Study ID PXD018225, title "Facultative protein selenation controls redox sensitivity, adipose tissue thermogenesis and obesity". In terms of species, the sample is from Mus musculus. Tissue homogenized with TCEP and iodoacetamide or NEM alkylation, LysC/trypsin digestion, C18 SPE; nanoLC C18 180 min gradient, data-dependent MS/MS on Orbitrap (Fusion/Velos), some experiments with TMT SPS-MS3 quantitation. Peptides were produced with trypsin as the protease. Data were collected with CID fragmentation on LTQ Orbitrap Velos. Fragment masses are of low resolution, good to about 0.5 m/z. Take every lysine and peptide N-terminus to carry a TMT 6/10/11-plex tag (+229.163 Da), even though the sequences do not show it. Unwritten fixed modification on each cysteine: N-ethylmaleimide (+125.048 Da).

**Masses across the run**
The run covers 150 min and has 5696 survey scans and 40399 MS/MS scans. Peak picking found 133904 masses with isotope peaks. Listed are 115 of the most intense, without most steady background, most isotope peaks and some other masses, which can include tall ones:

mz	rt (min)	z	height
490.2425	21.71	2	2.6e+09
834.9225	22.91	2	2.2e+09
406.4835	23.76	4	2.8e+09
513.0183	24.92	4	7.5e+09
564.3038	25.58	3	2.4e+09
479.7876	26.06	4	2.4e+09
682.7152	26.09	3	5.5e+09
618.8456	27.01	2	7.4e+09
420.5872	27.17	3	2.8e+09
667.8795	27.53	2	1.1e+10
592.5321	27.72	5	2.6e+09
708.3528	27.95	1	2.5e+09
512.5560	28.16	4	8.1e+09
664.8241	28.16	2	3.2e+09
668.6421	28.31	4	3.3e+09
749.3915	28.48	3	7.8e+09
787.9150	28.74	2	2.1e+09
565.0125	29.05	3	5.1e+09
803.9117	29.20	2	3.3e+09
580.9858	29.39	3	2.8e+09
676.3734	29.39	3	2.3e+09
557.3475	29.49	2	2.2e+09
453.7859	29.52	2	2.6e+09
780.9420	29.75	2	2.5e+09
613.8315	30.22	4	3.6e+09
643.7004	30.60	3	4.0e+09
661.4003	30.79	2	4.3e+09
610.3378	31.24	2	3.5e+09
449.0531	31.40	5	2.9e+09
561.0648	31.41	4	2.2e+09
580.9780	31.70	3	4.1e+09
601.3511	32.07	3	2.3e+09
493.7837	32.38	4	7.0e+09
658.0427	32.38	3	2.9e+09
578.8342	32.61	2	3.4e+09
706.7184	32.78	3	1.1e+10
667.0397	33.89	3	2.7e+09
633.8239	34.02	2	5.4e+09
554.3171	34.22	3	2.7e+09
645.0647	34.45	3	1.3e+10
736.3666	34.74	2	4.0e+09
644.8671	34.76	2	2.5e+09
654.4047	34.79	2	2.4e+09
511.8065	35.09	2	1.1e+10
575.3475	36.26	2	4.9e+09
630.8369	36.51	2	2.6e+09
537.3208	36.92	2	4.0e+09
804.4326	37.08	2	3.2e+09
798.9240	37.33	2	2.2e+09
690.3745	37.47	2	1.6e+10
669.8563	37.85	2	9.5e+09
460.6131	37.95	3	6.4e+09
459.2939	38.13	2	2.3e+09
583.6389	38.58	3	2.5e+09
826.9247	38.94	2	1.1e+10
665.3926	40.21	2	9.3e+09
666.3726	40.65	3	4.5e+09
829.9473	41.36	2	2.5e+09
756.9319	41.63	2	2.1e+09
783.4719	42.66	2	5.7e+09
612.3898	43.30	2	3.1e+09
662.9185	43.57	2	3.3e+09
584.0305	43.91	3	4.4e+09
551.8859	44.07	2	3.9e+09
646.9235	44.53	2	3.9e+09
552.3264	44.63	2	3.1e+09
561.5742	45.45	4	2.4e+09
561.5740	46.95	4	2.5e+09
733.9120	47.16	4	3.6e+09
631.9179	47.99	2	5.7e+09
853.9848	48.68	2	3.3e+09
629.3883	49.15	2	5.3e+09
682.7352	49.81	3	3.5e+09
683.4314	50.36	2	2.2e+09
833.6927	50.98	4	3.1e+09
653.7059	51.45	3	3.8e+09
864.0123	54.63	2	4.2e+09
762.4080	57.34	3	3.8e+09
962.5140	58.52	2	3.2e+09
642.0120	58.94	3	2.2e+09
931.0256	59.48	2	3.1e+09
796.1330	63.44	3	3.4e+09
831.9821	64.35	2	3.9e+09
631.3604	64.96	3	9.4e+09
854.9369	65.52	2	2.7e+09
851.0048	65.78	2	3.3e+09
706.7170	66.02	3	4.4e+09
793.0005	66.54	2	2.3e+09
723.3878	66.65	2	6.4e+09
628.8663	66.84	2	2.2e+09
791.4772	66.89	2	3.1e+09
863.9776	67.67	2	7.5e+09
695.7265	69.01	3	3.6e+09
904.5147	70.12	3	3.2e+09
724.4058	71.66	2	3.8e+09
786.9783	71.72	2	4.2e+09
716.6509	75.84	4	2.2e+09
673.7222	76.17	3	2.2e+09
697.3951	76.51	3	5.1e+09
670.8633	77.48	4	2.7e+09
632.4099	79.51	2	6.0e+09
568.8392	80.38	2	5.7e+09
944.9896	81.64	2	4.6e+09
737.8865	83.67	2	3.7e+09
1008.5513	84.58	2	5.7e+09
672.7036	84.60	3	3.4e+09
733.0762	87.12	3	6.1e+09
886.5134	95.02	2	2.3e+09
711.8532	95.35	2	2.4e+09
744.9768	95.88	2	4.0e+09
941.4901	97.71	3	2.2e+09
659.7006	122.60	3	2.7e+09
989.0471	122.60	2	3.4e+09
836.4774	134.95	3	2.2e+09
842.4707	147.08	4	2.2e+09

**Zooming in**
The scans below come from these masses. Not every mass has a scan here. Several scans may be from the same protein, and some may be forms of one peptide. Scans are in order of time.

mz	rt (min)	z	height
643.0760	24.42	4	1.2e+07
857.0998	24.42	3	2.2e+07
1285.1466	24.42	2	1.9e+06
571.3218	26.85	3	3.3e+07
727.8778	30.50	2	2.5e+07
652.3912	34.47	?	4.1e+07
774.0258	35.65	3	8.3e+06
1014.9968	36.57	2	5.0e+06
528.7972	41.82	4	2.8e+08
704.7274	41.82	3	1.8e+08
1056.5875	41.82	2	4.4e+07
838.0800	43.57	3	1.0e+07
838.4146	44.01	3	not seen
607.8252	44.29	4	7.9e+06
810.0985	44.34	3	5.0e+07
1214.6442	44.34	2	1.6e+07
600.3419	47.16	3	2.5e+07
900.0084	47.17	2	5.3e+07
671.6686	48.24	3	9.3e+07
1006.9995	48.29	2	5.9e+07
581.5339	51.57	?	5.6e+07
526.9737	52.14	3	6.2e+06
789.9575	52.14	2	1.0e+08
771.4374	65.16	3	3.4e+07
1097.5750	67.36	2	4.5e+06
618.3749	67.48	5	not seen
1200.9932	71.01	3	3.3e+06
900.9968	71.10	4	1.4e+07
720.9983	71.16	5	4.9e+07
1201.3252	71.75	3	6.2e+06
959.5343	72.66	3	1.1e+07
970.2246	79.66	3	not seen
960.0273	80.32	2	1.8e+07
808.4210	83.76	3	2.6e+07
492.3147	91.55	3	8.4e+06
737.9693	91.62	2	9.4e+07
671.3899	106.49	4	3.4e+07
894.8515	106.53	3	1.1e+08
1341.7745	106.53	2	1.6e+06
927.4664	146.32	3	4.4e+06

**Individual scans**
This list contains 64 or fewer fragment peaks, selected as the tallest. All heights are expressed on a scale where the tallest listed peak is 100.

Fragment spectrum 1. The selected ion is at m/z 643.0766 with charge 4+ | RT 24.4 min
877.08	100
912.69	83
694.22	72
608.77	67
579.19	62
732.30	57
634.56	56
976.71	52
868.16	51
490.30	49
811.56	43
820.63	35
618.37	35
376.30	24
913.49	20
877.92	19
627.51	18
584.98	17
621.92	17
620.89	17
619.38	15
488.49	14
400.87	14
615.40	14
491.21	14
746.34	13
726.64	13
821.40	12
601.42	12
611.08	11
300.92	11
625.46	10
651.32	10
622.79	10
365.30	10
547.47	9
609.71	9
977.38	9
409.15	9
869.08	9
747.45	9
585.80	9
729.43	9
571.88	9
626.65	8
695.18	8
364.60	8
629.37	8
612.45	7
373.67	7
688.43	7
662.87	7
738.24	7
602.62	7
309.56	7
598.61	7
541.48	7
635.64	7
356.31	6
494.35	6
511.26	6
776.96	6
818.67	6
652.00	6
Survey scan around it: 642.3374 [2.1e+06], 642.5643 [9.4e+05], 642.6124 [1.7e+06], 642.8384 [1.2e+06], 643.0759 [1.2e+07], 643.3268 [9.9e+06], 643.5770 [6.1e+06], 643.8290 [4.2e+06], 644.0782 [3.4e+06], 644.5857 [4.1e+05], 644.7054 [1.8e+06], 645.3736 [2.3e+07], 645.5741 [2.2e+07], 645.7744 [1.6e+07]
Sequence: QAHDAVNTEECSLAQQNK
Conf.: 99%
From: DmX-like protein 1 (Dmxl1, Q6PNC0)
Labelled peaks: 376.30 [y1]; 490.30 [y2]; 618.37 [y3]; 746.34 [y4]; 738.24 [y17³⁺]; 598.61 [b9²⁺]; 662.87 [b10²⁺]; 776.96 [b11²⁺]; 820.63 [b12²⁺]; 877.08 [b13²⁺]; 912.69 [b14²⁺]; 976.71 [b15²⁺]; 601.42 [y3-NH3]; 729.43 [y4-NH3]; 811.56 [b12-H2O²⁺]; 491.21 [y2 isotope]; 619.38 [y3 isotope]

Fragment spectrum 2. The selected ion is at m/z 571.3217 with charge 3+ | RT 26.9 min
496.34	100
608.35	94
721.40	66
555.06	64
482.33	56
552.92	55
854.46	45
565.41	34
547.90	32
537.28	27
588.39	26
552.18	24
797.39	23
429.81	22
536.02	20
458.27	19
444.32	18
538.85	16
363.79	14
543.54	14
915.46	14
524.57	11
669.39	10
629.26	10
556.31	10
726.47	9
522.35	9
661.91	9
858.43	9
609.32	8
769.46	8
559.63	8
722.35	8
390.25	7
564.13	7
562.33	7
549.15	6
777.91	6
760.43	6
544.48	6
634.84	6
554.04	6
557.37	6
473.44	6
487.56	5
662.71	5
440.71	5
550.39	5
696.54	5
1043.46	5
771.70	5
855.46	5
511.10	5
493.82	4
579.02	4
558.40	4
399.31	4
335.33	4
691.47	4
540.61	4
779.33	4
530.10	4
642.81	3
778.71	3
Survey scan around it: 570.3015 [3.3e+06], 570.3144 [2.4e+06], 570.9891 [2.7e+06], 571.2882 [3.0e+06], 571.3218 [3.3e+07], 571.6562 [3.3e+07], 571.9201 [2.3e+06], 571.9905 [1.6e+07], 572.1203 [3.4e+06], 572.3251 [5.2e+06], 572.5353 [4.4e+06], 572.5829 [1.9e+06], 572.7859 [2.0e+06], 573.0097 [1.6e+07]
Sequence: TLPQGAGHLAFSQR
Conf.: 99%
From: WD repeat-containing protein 46 (Wdr46, Q9Z0H1)
Labelled peaks: 390.25 [y3]; 537.28 [y4]; 608.35 [y5]; 721.40 [y6]; 858.43 [y7]; 429.81 [y7²⁺]; 915.46 [y8]; 458.27 [y8²⁺]; 493.82 [y9²⁺]; 1043.46 [y10]; 522.35 [y10²⁺]; 634.84 [y12²⁺]; 691.47 [y13²⁺]; 444.32 [b2]; 669.39 [b4]; 726.47 [b5]; 363.79 [b5²⁺]; 797.39 [b6]; 854.46 [b7]; 496.34 [b8²⁺]; 552.92 [b9²⁺]; 588.39 [b10²⁺]; 661.91 [b11²⁺]; 565.41 [p-H2O³⁺]; 609.32 [y5 isotope]; 722.35 [y6 isotope]; 855.46 [b7 isotope]

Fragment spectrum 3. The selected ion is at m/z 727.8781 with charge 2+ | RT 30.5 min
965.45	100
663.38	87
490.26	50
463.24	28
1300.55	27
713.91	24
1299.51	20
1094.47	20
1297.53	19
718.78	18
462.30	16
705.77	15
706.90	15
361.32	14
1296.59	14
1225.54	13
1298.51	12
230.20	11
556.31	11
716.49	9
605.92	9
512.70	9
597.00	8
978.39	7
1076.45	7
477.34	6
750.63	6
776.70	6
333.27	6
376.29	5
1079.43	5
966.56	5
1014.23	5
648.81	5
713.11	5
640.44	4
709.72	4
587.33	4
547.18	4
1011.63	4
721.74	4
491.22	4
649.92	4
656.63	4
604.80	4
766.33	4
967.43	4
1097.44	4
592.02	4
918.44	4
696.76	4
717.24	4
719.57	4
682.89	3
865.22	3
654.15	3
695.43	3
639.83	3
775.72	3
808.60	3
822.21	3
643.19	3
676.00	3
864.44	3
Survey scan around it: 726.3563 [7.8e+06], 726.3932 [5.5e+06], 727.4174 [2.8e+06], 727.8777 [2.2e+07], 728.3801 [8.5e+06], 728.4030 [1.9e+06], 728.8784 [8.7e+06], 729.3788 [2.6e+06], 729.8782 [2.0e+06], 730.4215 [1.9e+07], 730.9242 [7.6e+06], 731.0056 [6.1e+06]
Sequence: MEPCYTK
Conf.: 99%
From: Protein Niban 1 (Niban1, Q3UW53)
Labelled peaks: 376.29 [y1]; 477.34 [y2]; 640.44 [y3]; 965.45 [y5]; 1094.47 [y6]; 361.32 [b1]; 490.26 [b2]; 587.33 [b3]; 978.39 [b5]; 1079.43 [b6]; 1076.45 [y6-H2O]; 333.27 [a1]; 462.30 [a2]; 718.78 [p-H2O²⁺]; 491.22 [b2 isotope]; 966.56 [y5 isotope]

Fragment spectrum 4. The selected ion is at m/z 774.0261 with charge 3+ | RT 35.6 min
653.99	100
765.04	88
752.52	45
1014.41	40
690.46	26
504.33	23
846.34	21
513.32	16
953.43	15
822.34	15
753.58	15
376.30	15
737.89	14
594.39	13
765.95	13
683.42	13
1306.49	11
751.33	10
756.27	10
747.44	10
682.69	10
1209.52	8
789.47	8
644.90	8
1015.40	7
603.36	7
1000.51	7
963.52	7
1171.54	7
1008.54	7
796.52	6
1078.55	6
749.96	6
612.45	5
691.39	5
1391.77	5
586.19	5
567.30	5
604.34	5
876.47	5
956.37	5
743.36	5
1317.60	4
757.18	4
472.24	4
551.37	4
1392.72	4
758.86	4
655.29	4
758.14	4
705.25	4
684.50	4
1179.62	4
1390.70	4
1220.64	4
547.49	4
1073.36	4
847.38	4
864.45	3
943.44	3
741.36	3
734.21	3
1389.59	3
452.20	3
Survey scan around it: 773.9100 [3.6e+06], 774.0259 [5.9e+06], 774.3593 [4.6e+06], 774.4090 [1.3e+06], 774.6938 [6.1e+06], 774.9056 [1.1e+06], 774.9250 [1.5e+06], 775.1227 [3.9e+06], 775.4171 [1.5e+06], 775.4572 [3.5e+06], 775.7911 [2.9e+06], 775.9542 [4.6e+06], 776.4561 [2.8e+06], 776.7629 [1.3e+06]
Sequence: DSSCVPAPPTEDHCGVAR
Conf.: 90%
From: Consortin (Cnst, Q8CBC4)
Labelled peaks: 1209.52 [y10]; 1306.49 [y11]; 653.99 [y11²⁺]; 737.89 [y13²⁺]; 846.34 [b5]; 943.44 [b6]; 1014.41 [b7]; 655.29 [b10²⁺]; 1073.36 [b17²⁺]; 644.90 [y11-H2O²⁺]; 847.38 [b5 isotope]; 1015.40 [b7 isotope]

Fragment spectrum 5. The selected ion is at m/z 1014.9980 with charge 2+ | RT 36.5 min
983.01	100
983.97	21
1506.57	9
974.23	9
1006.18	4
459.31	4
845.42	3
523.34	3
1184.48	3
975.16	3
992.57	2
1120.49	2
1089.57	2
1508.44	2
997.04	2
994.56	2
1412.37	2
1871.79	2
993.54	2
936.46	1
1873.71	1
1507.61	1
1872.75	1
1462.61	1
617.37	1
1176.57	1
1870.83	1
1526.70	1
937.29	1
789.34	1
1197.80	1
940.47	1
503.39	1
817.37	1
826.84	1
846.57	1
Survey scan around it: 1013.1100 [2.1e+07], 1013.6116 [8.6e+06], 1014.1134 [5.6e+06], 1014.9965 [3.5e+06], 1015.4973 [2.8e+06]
Sequence: SSVNCPFSSQDM(+15.99)K
Conf.: 90%
From: ATP-dependent RNA helicase A (Dhx9, E9QNN1)
Labelled peaks: 523.34 [y2]; 1184.48 [y8]; 617.37 [b4]; 845.42 [b5]; 1089.57 [b7]; 1176.57 [b8]; 1506.57 [b11]; 1006.18 [p-H2O²⁺]; 846.57 [b5 isotope]; 1507.61 [b11 isotope]

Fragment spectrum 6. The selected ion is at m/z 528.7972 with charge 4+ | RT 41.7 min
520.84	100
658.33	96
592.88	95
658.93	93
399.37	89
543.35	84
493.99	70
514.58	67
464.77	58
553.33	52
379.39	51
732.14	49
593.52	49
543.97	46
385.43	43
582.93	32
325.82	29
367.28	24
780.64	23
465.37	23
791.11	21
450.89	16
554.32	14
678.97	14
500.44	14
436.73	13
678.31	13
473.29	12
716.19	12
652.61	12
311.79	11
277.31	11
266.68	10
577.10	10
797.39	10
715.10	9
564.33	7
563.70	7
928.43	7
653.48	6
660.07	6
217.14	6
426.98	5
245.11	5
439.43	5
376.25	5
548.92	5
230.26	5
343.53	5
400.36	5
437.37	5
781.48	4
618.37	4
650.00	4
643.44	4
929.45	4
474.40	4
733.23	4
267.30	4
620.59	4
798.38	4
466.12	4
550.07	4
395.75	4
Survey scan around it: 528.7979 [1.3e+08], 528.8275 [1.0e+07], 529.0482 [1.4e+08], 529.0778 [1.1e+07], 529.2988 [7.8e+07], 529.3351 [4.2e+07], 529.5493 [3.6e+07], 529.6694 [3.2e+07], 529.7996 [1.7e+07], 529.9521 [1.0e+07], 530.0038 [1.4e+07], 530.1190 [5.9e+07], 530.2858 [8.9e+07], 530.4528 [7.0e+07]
Sequence: HWPFMVVNDAGRPK
Conf.: 99%
From: Heat shock cognate 71 kDa protein (Hspa8, P63017)
Labelled peaks: 376.25 [y1]; 473.29 [y2]; 379.39 [y5²⁺]; 436.73 [y6²⁺]; 493.99 [y7²⁺]; 543.35 [y8²⁺]; 592.88 [y9²⁺]; 658.33 [y10²⁺]; 732.14 [y11²⁺]; 780.64 [y12²⁺]; 520.84 [y12³⁺]; 582.93 [y13³⁺]; 367.28 [b1]; 553.33 [b2]; 277.31 [b2²⁺]; 325.82 [b3²⁺]; 797.39 [b4]; 399.37 [b4²⁺]; 928.43 [b5]; 464.77 [b5²⁺]; 514.58 [b6²⁺]; 678.31 [b9²⁺]; 474.40 [y2 isotope]; 554.32 [b2 isotope]; 798.38 [b4 isotope]; 929.45 [b5 isotope]

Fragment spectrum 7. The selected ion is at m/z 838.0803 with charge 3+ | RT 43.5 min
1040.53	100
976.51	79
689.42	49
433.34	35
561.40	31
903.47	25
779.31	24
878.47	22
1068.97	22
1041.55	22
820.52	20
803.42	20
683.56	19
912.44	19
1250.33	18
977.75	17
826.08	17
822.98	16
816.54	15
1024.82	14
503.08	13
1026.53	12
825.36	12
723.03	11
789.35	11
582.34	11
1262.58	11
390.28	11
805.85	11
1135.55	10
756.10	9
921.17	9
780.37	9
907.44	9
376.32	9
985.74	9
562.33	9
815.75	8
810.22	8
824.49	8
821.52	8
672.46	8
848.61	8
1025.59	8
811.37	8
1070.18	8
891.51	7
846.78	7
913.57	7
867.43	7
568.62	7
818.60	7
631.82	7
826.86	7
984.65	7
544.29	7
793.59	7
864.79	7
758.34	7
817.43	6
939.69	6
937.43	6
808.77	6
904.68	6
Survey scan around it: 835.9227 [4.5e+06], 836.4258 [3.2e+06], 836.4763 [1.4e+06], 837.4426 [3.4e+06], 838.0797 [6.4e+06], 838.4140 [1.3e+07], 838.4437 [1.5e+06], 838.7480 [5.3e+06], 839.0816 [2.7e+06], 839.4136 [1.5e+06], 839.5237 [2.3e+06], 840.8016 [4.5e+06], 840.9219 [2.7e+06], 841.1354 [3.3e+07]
Sequence: HGNIQVGCVDCSMQQGK
Conf.: 99%
From: DmX-like protein 1 (Dmxl1, Q6PNC0)
Labelled peaks: 376.32 [y1]; 433.34 [y2]; 561.40 [y3]; 689.42 [y4]; 820.52 [y5]; 907.44 [y6]; 1135.55 [y7]; 789.35 [y10²⁺]; 867.43 [y12²⁺]; 779.31 [b5]; 390.28 [b5²⁺]; 878.47 [b6]; 582.34 [b8²⁺]; 1262.58 [b9]; 631.82 [b9²⁺]; 846.78 [b12²⁺]; 912.44 [b13²⁺]; 976.51 [b14²⁺]; 1040.53 [b15²⁺]; 1068.97 [b16²⁺]; 544.29 [y3-NH3]; 903.47 [b13-H2O²⁺]; 803.42 [b11²⁺ or y5-NH3]; 562.33 [y3 isotope]; 780.37 [b5 isotope]; 821.52 [y5 isotope]

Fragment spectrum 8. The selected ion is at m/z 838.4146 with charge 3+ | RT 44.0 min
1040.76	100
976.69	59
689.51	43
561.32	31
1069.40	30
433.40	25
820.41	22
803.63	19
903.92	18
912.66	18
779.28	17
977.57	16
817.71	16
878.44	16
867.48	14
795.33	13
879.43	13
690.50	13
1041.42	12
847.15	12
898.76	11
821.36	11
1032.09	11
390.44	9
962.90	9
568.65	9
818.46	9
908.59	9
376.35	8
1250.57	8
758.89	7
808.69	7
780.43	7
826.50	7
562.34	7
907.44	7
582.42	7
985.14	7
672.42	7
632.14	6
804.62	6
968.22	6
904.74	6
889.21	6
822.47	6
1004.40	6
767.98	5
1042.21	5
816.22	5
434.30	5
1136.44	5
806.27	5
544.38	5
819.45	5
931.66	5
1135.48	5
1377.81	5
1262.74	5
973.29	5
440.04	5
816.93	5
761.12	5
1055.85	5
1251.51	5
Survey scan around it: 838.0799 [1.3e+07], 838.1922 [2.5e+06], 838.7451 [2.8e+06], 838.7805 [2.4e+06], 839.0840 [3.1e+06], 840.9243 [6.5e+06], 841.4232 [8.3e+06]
Sequence: HGNIQVGCVDCSMQQGK via the M+1 peak
Conf.: 98%
From: DmX-like protein 1 (Dmxl1, Q6PNC0)
Labelled peaks: 376.35 [y1]; 433.40 [y2]; 561.32 [y3]; 820.41 [y5]; 907.44 [y6]; 1135.48 [y7]; 1250.57 [y8]; 817.71 [y11²⁺]; 867.48 [y12²⁺]; 931.66 [y13²⁺]; 779.28 [b5]; 390.44 [b5²⁺]; 878.44 [b6]; 582.42 [b8²⁺]; 1262.74 [b9]; 1377.81 [b10]; 803.63 [b11²⁺]; 847.15 [b12²⁺]; 912.66 [b13²⁺]; 976.69 [b14²⁺]; 1040.76 [b15²⁺]; 1069.40 [b16²⁺]; 544.38 [y3-NH3]; 672.42 [y4-NH3]; 689.51 [y4 or b10²⁺]; 434.30 [y2 isotope]; 562.34 [y3 isotope]; 780.43 [b5 isotope]; 821.36 [y5 isotope]; 1251.51 [y8 isotope]

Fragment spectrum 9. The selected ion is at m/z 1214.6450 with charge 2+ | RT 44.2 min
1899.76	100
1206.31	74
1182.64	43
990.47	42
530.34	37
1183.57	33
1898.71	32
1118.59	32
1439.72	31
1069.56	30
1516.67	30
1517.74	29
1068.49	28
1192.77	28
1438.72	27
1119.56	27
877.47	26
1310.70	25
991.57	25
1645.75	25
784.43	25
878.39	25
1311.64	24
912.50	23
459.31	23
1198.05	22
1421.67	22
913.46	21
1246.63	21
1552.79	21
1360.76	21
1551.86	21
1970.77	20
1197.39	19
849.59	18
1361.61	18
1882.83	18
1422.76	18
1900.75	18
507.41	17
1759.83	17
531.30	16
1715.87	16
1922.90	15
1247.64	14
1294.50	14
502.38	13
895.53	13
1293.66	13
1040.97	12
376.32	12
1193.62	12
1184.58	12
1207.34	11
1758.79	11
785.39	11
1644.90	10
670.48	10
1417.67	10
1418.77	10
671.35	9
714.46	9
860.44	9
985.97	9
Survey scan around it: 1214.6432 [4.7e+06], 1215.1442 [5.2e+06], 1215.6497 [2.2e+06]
Sequence: TQAPSYLQQNGVQNYMK
Conf.: 99%
From: Cullin-5 (Cul5, Q9D5V5)
Labelled peaks: 376.32 [y1]; 507.41 [y2]; 670.48 [y3]; 784.43 [y4]; 912.50 [y5]; 1068.49 [y7]; 1182.64 [y8]; 1310.70 [y9]; 1438.72 [y10]; 1551.86 [y11]; 985.97 [y15²⁺]; 459.31 [b2]; 530.34 [b3]; 714.46 [b5]; 877.47 [b6]; 990.47 [b7]; 1118.59 [b8]; 1246.63 [b9]; 1360.76 [b10]; 1417.67 [b11]; 1516.67 [b12]; 1644.90 [b13]; 1758.79 [b14]; 895.53 [y5-NH3]; 1293.66 [y9-NH3]; 1421.67 [y10-NH3]; 860.44 [b6-NH3]; 502.38 [a3]; 531.30 [b3 isotope]; 785.39 [y4 isotope]; 991.57 [b7 isotope]; 1119.56 [b8 isotope]; 1183.57 [y8 isotope]; 1247.64 [b9 isotope]; 1311.64 [y9 isotope]; 1361.61 [b10 isotope]; 1418.77 [b11 isotope]; 1422.76 [y10-NH3 isotope]; 1517.74 [b12 isotope]; 1552.79 [y11 isotope]

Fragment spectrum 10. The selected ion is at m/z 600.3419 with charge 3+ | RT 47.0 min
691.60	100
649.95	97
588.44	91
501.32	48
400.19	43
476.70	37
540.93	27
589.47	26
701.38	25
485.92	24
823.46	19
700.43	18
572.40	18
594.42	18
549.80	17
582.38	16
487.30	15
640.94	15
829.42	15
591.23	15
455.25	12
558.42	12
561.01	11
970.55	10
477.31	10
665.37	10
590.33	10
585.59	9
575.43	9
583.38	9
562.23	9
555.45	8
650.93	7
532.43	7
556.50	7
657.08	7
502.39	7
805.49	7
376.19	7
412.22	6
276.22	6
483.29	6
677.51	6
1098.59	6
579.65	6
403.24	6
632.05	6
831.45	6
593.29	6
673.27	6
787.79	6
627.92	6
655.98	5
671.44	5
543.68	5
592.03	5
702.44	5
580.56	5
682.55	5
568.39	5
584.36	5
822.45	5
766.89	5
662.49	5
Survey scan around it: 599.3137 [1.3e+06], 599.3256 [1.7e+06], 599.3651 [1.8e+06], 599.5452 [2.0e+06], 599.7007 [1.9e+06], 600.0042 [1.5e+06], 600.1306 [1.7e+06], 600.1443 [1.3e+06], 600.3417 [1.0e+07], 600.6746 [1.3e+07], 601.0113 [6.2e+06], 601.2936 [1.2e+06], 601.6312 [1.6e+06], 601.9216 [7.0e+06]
Sequence: GPAPLGTFQVTTPQR
Conf.: 99%
From: Delta(14)-sterol reductase LBR (Lbr, Q3U9G9)
Labelled peaks: 400.19 [y3]; 501.32 [y4]; 701.38 [y6]; 829.42 [y7]; 455.25 [b3]; 665.37 [b5]; 823.46 [b7]; 412.22 [b7²⁺]; 970.55 [b8]; 485.92 [b8²⁺]; 1098.59 [b9]; 549.80 [b9²⁺]; 649.95 [b11²⁺]; 700.43 [b12²⁺]; 483.29 [y4-H2O]; 805.49 [b7-H2O]; 403.24 [b7-H2O²⁺]; 476.70 [b8-H2O²⁺]; 540.93 [b9-H2O²⁺]; 640.94 [b11-H2O²⁺]; 691.60 [b12-H2O²⁺]; 594.42 [p-H2O³⁺]; 502.39 [y4 isotope]; 702.44 [y6 isotope]

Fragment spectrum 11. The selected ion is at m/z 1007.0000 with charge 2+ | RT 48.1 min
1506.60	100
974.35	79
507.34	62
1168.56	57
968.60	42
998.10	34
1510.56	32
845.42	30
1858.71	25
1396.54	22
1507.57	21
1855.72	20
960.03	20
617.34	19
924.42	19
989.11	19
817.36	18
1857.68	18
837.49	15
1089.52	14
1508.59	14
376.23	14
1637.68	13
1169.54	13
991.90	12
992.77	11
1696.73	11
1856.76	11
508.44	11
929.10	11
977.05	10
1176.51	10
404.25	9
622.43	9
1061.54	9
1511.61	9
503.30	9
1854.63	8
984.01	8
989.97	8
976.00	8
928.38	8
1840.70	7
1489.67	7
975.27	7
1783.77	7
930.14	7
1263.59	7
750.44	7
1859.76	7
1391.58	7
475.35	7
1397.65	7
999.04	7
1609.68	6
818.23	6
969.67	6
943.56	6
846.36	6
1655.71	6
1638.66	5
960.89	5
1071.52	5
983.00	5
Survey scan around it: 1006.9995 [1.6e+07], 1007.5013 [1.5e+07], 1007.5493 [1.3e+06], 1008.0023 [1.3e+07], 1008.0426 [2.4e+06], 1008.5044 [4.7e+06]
Against scan 5, this peptide measures about 16.00 Da lighter. Recurring here: that scan's b4, b5, b7, b8 and b11. Shifted by that mass: scan 5's y2 to 507.34, y8 to 1168.56.
Sequence: SSVNCPFSSQDMK
Conf.: 99%
From: ATP-dependent RNA helicase A (Dhx9, E9QNN1)
Labelled peaks: 507.34 [y2]; 622.43 [y3]; 750.44 [y4]; 837.49 [y5]; 924.42 [y6]; 1168.56 [y8]; 1396.54 [y9]; 1510.56 [y10]; 1696.73 [y12]; 404.25 [b2]; 503.30 [b3]; 617.34 [b4]; 845.42 [b5]; 1089.52 [b7]; 1176.51 [b8]; 1263.59 [b9]; 1391.58 [b10]; 1506.60 [b11]; 1637.68 [b12]; 1489.67 [b11-NH3]; 475.35 [a3]; 817.36 [a5]; 1061.54 [a7]; 376.23 [y1 or a2]; 998.10 [p-H2O²⁺]; 508.44 [y2 isotope]; 846.36 [b5 isotope]; 1169.54 [y8 isotope]; 1397.65 [y9 isotope]; 1507.57 [b11 isotope]; 1511.61 [y10 isotope]; 1638.66 [b12 isotope]

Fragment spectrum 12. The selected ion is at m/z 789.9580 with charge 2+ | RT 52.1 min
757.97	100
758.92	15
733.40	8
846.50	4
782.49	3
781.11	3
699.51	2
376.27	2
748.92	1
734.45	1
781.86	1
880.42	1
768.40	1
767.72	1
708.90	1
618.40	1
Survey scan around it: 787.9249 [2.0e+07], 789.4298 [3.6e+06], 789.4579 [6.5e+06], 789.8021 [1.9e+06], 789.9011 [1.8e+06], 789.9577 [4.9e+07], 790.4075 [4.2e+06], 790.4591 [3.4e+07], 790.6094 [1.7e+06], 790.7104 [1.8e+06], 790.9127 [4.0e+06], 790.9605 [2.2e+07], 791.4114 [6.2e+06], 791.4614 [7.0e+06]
Sequence: GSMIDM(+15.99)PLLK
Conf.: 90%
From: Citramalyl-CoA lyase, mitochondrial (Clybl, Q8R4N0)
Labelled peaks: 376.27 [y1]; 699.51 [y4]; 846.50 [y5]; 618.40 [b4]; 733.40 [b5]; 880.42 [b6]; 781.11 [p-H2O²⁺]; 734.45 [b5 isotope]

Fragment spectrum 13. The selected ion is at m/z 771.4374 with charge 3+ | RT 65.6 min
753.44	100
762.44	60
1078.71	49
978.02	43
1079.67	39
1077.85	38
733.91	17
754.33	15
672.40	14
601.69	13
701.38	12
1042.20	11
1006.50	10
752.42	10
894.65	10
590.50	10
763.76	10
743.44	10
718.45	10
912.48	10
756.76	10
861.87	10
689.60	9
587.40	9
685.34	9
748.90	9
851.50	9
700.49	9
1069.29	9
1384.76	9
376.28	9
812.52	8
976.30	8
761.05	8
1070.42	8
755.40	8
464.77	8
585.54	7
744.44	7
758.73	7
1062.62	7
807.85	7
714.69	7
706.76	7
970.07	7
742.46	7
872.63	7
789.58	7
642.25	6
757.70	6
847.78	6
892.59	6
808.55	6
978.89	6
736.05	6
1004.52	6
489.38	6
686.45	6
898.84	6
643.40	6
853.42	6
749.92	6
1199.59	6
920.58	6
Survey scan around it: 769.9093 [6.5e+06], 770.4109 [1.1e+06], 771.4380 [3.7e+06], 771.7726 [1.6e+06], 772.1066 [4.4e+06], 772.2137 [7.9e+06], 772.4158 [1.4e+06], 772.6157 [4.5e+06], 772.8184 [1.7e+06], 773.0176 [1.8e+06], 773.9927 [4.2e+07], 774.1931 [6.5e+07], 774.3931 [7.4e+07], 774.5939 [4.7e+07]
Sequence: ACGVSRPVIACSVTIK
Conf.: 99%
From: NHP2-like protein 1 (Snu13, Q9D0T1)
Labelled peaks: 376.28 [y1]; 489.38 [y2]; 590.50 [y3]; 689.60 [y4]; 1004.52 [y6]; 1384.76 [y10]; 892.59 [y14²⁺]; 1006.50 [y15²⁺]; 685.34 [b4]; 464.77 [b6²⁺]; 812.52 [b12²⁺]; 861.87 [b13²⁺]; 912.48 [b14²⁺]; 672.40 [y4-NH3]; 762.44 [y11-H2O²⁺ or y11-NH3²⁺]

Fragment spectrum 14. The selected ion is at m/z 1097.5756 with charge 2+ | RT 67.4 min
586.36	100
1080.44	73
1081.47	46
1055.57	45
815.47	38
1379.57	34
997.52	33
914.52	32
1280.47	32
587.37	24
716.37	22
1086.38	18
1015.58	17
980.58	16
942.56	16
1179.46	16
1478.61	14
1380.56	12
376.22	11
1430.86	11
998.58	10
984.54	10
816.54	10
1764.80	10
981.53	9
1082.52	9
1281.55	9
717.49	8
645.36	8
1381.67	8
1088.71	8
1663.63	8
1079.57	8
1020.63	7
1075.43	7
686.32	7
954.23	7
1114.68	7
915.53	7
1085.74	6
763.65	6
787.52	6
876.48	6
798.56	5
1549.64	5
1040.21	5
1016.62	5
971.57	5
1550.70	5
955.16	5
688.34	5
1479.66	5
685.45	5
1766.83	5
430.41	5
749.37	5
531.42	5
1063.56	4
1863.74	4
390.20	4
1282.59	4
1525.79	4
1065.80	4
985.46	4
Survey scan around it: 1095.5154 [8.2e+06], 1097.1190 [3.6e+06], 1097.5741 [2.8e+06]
Sequence: TVTNAVVTVPAYFN(-17.03)DSQR
Conf.: 60%
Next best: TVTNAVVTVPAYFNDSQ(-17.03)R, 10%
Positional isomers that this scan does not fully resolve.
From: Heat shock cognate 71 kDa protein (Hspa8, P63017), if the peptide is right
Labelled peaks, assuming the first: 390.20 [y3]; 749.37 [y6]; 1080.44 [y9]; 1179.46 [y10]; 1280.47 [y11]; 1379.57 [y12]; 1478.61 [y13]; 1549.64 [y14]; 1663.63 [y15]; 1764.80 [y16]; 1863.74 [y17]; 430.41 [b2]; 531.42 [b3]; 645.36 [b4]; 716.37 [b5]; 815.47 [b6]; 914.52 [b7]; 1015.58 [b8]; 1114.68 [b9]; 798.56 [b6-NH3]; 997.52 [b8-H2O]; 688.34 [a5]; 787.52 [a6]; 1088.71 [p-H2O²⁺]; 717.49 [b5 isotope]; 816.54 [b6 isotope]; 915.53 [b7 isotope]; 1016.62 [b8 isotope]; 1081.47 [y9 isotope]; 1281.55 [y11 isotope]; 1380.56 [y12 isotope]; 1479.66 [y13 isotope]; 1550.70 [y14 isotope]

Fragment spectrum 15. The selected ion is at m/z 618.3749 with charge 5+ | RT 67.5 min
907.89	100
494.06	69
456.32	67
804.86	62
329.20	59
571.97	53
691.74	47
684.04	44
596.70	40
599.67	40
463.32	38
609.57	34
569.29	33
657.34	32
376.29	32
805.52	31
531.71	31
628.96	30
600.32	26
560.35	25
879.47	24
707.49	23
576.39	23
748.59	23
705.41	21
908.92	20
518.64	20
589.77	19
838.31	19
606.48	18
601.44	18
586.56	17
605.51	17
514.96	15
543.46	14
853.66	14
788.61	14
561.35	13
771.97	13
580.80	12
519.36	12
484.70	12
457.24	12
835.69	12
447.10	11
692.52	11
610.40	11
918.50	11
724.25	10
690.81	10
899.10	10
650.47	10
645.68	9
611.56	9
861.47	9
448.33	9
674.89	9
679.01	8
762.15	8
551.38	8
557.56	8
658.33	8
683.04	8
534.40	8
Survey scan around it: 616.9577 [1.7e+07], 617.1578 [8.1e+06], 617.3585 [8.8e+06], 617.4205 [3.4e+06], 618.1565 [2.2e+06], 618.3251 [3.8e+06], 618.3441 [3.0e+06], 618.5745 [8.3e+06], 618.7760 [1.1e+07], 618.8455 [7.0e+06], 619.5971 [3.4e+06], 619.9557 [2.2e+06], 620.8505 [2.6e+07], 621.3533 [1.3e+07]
Sequence: KLNVSTQHILIPMHVNVELSK
Conf.: 99%
From: Intermembrane lipid transfer protein VPS13A (Vps13a, Q5H8C4)
Labelled peaks: 376.29 [y1]; 463.32 [y2]; 576.39 [y3]; 705.41 [y4]; 918.50 [y6]; 748.59 [y11²⁺]; 804.86 [y12²⁺]; 861.47 [y13²⁺]; 551.38 [b6²⁺]; 684.04 [b8²⁺]; 853.66 [b11²⁺]; 762.15 [b16³⁺]; 683.04 [y10-H2O²⁺]

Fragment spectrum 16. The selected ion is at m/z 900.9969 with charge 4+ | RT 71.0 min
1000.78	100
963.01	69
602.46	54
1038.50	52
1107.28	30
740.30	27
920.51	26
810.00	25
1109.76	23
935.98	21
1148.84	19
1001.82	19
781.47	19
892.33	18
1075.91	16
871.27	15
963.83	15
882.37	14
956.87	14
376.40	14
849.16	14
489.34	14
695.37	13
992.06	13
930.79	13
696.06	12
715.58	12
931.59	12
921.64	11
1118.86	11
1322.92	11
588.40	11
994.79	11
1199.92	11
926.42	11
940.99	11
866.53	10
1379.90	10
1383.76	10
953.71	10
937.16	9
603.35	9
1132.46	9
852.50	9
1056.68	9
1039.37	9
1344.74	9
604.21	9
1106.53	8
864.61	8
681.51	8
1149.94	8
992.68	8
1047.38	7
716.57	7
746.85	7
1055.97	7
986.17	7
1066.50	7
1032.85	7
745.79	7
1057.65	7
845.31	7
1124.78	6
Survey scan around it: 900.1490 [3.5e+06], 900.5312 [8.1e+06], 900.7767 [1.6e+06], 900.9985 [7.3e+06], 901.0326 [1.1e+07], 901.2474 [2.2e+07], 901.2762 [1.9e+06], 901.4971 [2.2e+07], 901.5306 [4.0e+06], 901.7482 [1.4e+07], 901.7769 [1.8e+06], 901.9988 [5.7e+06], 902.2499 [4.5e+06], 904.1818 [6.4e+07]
Sequence: GHIEDCGHWTQIEKPTEVNQILIK
Conf.: 99%
From: Bifunctional epoxide hydrolase 2 (Ephx2, P34914)
Labelled peaks: 376.40 [y1]; 489.34 [y2]; 602.46 [y3]; 715.58 [y4]; 1056.68 [y7]; 1383.76 [y10]; 871.27 [y11²⁺]; 935.98 [y12²⁺]; 992.06 [y13²⁺]; 781.47 [b5]; 1066.50 [b7]; 695.37 [b9²⁺]; 745.79 [b10²⁺]; 810.00 [b11²⁺]; 866.53 [b12²⁺]; 1109.76 [b14²⁺]; 740.30 [b14³⁺]; 1322.92 [b18²⁺]; 882.37 [b18³⁺]; 1379.90 [b19²⁺]; 920.51 [b19³⁺]; 963.01 [b20³⁺]; 1000.78 [b21³⁺]; 1047.38 [y14-H2O²⁺]; 1038.50 [b22³⁺ or a7]; 1199.92 [y16²⁺ or b16-H2O²⁺]; 603.35 [y3 isotope]; 716.57 [y4 isotope]; 1057.65 [y7 isotope]

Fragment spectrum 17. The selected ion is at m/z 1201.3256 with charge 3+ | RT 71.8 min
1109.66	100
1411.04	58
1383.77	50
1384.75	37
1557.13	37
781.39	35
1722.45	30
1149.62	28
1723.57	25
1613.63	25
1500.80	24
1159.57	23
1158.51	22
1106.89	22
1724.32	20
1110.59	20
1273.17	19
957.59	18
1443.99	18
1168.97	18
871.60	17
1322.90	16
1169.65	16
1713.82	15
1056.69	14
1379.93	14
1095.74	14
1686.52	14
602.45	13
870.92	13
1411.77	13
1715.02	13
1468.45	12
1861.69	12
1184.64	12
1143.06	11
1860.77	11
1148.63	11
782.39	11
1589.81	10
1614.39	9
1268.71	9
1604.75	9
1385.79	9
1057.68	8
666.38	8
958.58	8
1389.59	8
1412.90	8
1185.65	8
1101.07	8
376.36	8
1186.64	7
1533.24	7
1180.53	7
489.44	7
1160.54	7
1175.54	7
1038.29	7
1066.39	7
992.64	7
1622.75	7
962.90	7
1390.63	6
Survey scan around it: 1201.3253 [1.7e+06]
Sequence: GHIEDCGHWTQIEKPTEVN(+0.98)QILIK
Conf.: 50%
Next best: GHIEDCGHWTQIEKPTEVNQ(+0.98)ILIK, 40%
Positional isomers that this scan does not fully resolve.
From: Bifunctional epoxide hydrolase 2 (Ephx2, P34914)
Labelled peaks, assuming the first: 376.36 [y1]; 489.44 [y2]; 602.45 [y3]; 871.60 [y11²⁺]; 992.64 [y13²⁺]; 1056.69 [y14²⁺]; 1268.71 [y17²⁺]; 1411.04 [y19²⁺]; 1533.24 [y21²⁺]; 1589.81 [y22²⁺]; 666.38 [b4]; 781.39 [b5]; 1066.39 [b7]; 1389.59 [b9]; 1860.77 [b13]; 1109.66 [b14²⁺]; 1158.51 [b15²⁺]; 1273.17 [b17²⁺]; 1322.90 [b18²⁺]; 1500.80 [b21²⁺]; 1557.13 [b22²⁺]; 1169.65 [y8-NH3]; 1713.82 [b12-H2O]; 1604.75 [b23-H2O²⁺]; 1175.54 [a8]; 782.39 [b5 isotope]; 1390.63 [b9 isotope]; 1861.69 [b13 isotope]

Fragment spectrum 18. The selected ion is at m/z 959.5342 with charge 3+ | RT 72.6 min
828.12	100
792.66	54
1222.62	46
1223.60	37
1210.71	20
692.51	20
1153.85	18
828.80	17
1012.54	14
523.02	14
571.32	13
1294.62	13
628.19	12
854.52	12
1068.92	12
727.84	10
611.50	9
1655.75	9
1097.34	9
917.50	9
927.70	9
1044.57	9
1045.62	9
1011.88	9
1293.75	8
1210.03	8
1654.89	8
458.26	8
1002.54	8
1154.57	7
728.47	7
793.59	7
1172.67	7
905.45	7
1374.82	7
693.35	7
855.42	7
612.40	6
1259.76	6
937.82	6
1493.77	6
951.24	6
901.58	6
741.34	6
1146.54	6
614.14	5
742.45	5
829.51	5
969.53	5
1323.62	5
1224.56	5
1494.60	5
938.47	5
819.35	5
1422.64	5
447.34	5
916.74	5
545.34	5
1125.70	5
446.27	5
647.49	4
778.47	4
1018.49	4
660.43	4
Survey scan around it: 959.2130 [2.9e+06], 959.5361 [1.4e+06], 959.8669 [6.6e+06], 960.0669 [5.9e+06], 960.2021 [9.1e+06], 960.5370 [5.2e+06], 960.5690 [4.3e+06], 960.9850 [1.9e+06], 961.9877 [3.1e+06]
Sequence: EKEAQPLEAEAPGVDLGILPEGR
Conf.: 99%
From: Protein Niban 1 (Niban1, Q3UW53)
Labelled peaks: 458.26 [y4]; 571.32 [y5]; 741.34 [y7]; 854.52 [y8]; 969.53 [y9]; 1125.70 [y11]; 1222.62 [y12]; 1293.75 [y13]; 647.49 [y13²⁺]; 1422.64 [y14]; 1493.77 [y15]; 1259.76 [y22²⁺]; 1044.57 [b5]; 523.02 [b5²⁺]; 628.19 [b7²⁺]; 692.51 [b8²⁺]; 727.84 [b9²⁺]; 792.66 [b10²⁺]; 1654.89 [b11]; 828.12 [b11²⁺]; 1011.88 [b15²⁺]; 1068.92 [b16²⁺]; 1097.34 [b17²⁺]; 1153.85 [b18²⁺]; 855.42 [y8 isotope]; 1223.60 [y12 isotope]; 1494.60 [y15 isotope]; 1655.75 [b11 isotope]

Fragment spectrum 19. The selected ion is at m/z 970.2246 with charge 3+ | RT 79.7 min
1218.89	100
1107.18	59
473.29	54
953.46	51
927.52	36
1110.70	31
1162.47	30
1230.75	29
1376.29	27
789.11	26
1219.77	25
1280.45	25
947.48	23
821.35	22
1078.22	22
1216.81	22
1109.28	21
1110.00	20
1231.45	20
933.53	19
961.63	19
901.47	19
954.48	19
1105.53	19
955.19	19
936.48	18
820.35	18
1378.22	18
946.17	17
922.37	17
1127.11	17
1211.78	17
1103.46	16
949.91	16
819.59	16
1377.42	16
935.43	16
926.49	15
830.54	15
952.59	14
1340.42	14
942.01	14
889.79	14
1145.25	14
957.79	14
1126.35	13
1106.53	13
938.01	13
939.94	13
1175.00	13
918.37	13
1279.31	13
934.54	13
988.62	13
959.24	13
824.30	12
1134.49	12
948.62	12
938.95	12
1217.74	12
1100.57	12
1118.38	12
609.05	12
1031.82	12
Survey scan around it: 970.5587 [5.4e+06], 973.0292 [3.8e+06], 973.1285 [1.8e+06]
Sequence: QEVAYIGITSSDVVWEAKPK via the M+1 peak
Conf.: 85%
From: Intermembrane lipid transfer protein VPS13A (Vps13a, Q5H8C4)
Labelled peaks: 473.29 [y2]; 830.54 [y3]; 901.47 [y4]; 1216.81 [y6]; 609.05 [y6²⁺]; 1126.35 [y16²⁺]; 820.35 [b5]; 933.53 [b6]; 1103.46 [b8]; 934.54 [b6 isotope]; 1217.74 [y6 isotope]

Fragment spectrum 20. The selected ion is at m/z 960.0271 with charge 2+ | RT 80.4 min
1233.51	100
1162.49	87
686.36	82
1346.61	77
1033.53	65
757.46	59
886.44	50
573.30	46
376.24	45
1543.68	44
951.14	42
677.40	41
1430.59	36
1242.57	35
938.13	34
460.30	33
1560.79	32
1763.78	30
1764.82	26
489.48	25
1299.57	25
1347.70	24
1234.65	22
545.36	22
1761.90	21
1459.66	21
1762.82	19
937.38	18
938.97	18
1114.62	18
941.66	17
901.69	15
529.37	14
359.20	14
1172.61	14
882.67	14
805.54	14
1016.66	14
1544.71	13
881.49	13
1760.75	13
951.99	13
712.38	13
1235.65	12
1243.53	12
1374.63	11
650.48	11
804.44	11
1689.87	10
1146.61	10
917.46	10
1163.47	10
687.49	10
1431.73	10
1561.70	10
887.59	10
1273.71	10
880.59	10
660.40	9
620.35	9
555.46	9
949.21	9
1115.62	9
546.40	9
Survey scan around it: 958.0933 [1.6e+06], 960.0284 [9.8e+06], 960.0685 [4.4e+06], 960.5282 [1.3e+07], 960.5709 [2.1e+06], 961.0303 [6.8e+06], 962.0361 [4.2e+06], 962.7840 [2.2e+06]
Sequence: ETILAECQGMIK
Conf.: 99%
From: Cullin-5 (Cul5, Q9D5V5)
Labelled peaks: 376.24 [y1]; 620.35 [y3]; 677.40 [y4]; 805.54 [y5]; 1033.53 [y6]; 1162.49 [y7]; 1233.51 [y8]; 1346.61 [y9]; 1459.66 [y10]; 1560.79 [y11]; 359.20 [b1]; 460.30 [b2]; 573.30 [b3]; 686.36 [b4]; 757.46 [b5]; 886.44 [b6]; 1114.62 [b7]; 1242.57 [b8]; 1299.57 [b9]; 1430.59 [b10]; 1543.68 [b11]; 660.40 [y4-NH3]; 545.36 [a3]; 951.14 [p-H2O²⁺]; 687.49 [b4 isotope]; 887.59 [b6 isotope]; 1115.62 [b7 isotope]; 1163.47 [y7 isotope]; 1234.65 [y8 isotope]; 1243.53 [b8 isotope]; 1347.70 [y9 isotope]; 1431.73 [b10 isotope]; 1544.71 [b11 isotope]; 1561.70 [y11 isotope]

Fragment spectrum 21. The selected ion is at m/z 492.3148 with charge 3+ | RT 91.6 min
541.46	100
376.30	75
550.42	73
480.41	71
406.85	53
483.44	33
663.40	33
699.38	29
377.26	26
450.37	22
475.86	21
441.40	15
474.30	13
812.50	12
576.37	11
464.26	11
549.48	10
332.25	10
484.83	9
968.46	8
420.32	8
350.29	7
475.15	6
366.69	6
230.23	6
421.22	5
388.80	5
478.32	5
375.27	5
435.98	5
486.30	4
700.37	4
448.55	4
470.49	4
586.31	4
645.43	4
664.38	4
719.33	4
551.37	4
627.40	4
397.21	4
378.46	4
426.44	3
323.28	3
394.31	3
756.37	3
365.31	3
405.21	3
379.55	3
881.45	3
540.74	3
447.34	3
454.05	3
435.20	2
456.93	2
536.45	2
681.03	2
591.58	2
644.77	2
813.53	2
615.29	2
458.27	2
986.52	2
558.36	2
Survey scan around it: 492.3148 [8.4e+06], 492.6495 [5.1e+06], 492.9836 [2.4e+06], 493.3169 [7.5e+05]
Sequence: LENIISSLK
Conf.: 99%
From: Intermembrane lipid transfer protein VPS13A (Vps13a, Q5H8C4)
Labelled peaks: 376.30 [y1]; 576.37 [y3]; 663.40 [y4]; 332.25 [y4²⁺]; 388.80 [y5²⁺]; 586.31 [b3]; 699.38 [b4]; 350.29 [b4²⁺]; 812.50 [b5]; 406.85 [b5²⁺]; 450.37 [b6²⁺]; 986.52 [b7]; 550.42 [b8²⁺]; 645.43 [y4-H2O]; 441.40 [b6-H2O²⁺]; 968.46 [b7-H2O]; 484.83 [b7-H2O²⁺]; 541.46 [b8-H2O²⁺]; 377.26 [y1 isotope]; 664.38 [y4 isotope]; 700.37 [b4 isotope]; 813.53 [b5 isotope]

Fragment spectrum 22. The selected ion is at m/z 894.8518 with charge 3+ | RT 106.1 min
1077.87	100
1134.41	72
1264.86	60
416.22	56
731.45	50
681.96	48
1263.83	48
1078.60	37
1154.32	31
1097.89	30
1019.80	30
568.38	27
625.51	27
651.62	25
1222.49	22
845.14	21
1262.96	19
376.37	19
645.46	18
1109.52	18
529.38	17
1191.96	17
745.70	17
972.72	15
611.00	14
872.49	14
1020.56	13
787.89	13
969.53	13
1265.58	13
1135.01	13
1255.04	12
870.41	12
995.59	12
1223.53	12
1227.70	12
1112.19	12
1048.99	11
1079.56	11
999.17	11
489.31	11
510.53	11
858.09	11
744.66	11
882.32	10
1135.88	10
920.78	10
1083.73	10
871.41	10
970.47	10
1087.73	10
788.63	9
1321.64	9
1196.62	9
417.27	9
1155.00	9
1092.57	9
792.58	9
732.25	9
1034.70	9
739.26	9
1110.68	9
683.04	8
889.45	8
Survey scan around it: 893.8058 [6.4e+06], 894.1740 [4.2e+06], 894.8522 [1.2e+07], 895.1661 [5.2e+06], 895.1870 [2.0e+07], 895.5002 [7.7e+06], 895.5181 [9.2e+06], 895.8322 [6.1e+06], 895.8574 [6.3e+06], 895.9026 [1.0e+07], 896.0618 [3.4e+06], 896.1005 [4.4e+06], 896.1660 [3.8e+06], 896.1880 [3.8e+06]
Sequence: ADIPLMVIIGEQERNEGVIK
Conf.: 99%
From: Histidine--tRNA ligase, mitochondrial (Hars2, Q99KK9)
Labelled peaks: 376.37 [y1]; 489.31 [y2]; 645.46 [y4]; 651.62 [y9²⁺]; 744.66 [y11²⁺]; 972.72 [y15²⁺]; 1077.87 [y17²⁺]; 1134.41 [y18²⁺]; 1191.96 [y19²⁺]; 416.22 [b2]; 529.38 [b3]; 969.53 [b7]; 1019.80 [b16²⁺]; 1097.89 [b18²⁺]; 1154.32 [b19²⁺]; 870.41 [b6 or y6-H2O]; 417.27 [b2 isotope]; 970.47 [b7 isotope]

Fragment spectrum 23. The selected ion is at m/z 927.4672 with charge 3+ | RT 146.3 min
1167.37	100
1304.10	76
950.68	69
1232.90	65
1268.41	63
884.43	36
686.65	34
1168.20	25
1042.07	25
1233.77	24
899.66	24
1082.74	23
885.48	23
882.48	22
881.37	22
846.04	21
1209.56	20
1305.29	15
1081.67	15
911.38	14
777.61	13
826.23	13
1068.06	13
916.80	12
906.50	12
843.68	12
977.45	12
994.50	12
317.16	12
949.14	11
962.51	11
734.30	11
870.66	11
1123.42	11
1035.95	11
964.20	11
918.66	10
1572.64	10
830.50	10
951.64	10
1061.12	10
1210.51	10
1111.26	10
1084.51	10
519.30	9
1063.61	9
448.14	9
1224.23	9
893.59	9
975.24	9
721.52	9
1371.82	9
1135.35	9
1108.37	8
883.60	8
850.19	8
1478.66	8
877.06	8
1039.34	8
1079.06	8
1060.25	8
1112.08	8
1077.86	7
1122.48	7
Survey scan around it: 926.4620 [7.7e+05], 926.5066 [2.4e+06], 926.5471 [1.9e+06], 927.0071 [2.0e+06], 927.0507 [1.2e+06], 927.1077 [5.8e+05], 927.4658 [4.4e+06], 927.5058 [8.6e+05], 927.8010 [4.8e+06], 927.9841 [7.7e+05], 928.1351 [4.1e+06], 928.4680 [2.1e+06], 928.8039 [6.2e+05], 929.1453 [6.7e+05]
Sequence: ACGANLPENFSISQIFSQAMAAR
Conf.: 90%
From: Bifunctional epoxide hydrolase 2 (Ephx2, P34914)
Labelled peaks: 317.16 [y3]; 448.14 [y4]; 519.30 [y5]; 734.30 [y7]; 881.37 [y8]; 994.50 [y9]; 1209.56 [y11]; 949.14 [y17²⁺]; 884.43 [b6]; 1371.82 [b10]; 686.65 [b10²⁺]; 950.68 [b15²⁺]; 1167.37 [b19²⁺]; 1232.90 [b20²⁺]; 1268.41 [b21²⁺]; 1304.10 [b22²⁺]; 977.45 [y9-NH3]; 777.61 [b12-H2O²⁺]; 885.48 [b6 isotope]; 1210.51 [y11 isotope]

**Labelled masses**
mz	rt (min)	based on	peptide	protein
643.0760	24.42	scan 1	QAHDAVNTEECSLAQQNK	Dmxl1
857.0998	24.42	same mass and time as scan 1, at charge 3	QAHDAVNTEECSLAQQNK	Dmxl1
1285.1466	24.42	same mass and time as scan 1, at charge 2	QAHDAVNTEECSLAQQNK	Dmxl1
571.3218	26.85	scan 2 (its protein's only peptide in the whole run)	TLPQGAGHLAFSQR	Wdr46 (rests on one peptide)
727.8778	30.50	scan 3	MEPCYTK	Niban1
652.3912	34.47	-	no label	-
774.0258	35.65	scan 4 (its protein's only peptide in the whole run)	DSSCVPAPPTEDHCGVAR	Cnst (rests on one peptide)
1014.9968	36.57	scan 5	SSVNCPFSSQDM(+15.99)K	Dhx9
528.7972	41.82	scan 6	HWPFMVVNDAGRPK	Hspa8
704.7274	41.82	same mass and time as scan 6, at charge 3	HWPFMVVNDAGRPK	Hspa8
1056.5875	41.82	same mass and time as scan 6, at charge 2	HWPFMVVNDAGRPK	Hspa8
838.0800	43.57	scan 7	HGNIQVGCVDCSMQQGK	Dmxl1
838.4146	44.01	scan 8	HGNIQVGCVDCSMQQGK via the M+1 peak	Dmxl1
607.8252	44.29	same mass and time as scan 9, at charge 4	TQAPSYLQQNGVQNYMK	Cul5
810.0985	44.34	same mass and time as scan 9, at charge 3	TQAPSYLQQNGVQNYMK	Cul5
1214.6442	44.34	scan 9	TQAPSYLQQNGVQNYMK	Cul5
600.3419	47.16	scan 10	GPAPLGTFQVTTPQR	Lbr
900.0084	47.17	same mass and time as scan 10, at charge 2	GPAPLGTFQVTTPQR	Lbr
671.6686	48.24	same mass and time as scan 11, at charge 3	SSVNCPFSSQDMK	Dhx9
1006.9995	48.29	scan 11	SSVNCPFSSQDMK	Dhx9
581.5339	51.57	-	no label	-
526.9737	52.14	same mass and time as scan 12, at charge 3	GSMIDM(+15.99)PLLK	Clybl
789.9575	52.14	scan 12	GSMIDM(+15.99)PLLK	Clybl
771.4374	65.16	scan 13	ACGVSRPVIACSVTIK	Snu13
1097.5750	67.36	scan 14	TVTNAVVTVPAYFN(-17.03)DSQR (uncertain)	Hspa8, if the peptide is right
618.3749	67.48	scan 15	KLNVSTQHILIPMHVNVELSK	Vps13a
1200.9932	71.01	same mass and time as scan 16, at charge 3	GHIEDCGHWTQIEKPTEVNQILIK	Ephx2
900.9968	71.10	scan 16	GHIEDCGHWTQIEKPTEVNQILIK	Ephx2
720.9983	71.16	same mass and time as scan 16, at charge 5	GHIEDCGHWTQIEKPTEVNQILIK	Ephx2
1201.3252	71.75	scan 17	GHIEDCGHWTQIEKPTEVN(+0.98)QILIK (site uncertain)	Ephx2
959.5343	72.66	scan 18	EKEAQPLEAEAPGVDLGILPEGR	Niban1
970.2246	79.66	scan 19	QEVAYIGITSSDVVWEAKPK via the M+1 peak	Vps13a
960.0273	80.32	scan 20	ETILAECQGMIK	Cul5
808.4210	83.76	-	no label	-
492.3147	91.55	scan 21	LENIISSLK	Vps13a
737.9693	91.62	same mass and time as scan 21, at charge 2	LENIISSLK	Vps13a
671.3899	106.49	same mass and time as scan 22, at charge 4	ADIPLMVIIGEQERNEGVIK	Hars2
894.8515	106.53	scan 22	ADIPLMVIIGEQERNEGVIK	Hars2
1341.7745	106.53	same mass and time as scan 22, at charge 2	ADIPLMVIIGEQERNEGVIK	Hars2
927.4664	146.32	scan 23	ACGANLPENFSISQIFSQAMAAR	Ephx2

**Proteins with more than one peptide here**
- Scans 1, 7 and 8: 2 peptides of DmX-like protein 1 (Dmxl1, Q6PNC0). These scans cover residues 55-71 and 669-686 of its 3013 residues.
- Scans 3 and 18: 2 peptides of Protein Niban 1 (Niban1, Q3UW53). These scans cover residues 405-411 and 763-785 of its 926 residues.
- Scans 9 and 20: 2 peptides of Cullin-5 (Cul5, Q9D5V5). These scans cover residues 216-232 and 275-286 of its 780 residues.
- Scans 15, 19 and 21: 3 peptides of Intermembrane lipid transfer protein VPS13A (Vps13a, Q5H8C4). These scans cover residues 730-750, 1426-1434 and 2535-2554 of its 3166 residues.
- Scans 16, 17 and 23: 2 peptides of Bifunctional epoxide hydrolase 2 (Ephx2, P34914). These scans cover residues 77-99 and 516-539 of its 554 residues.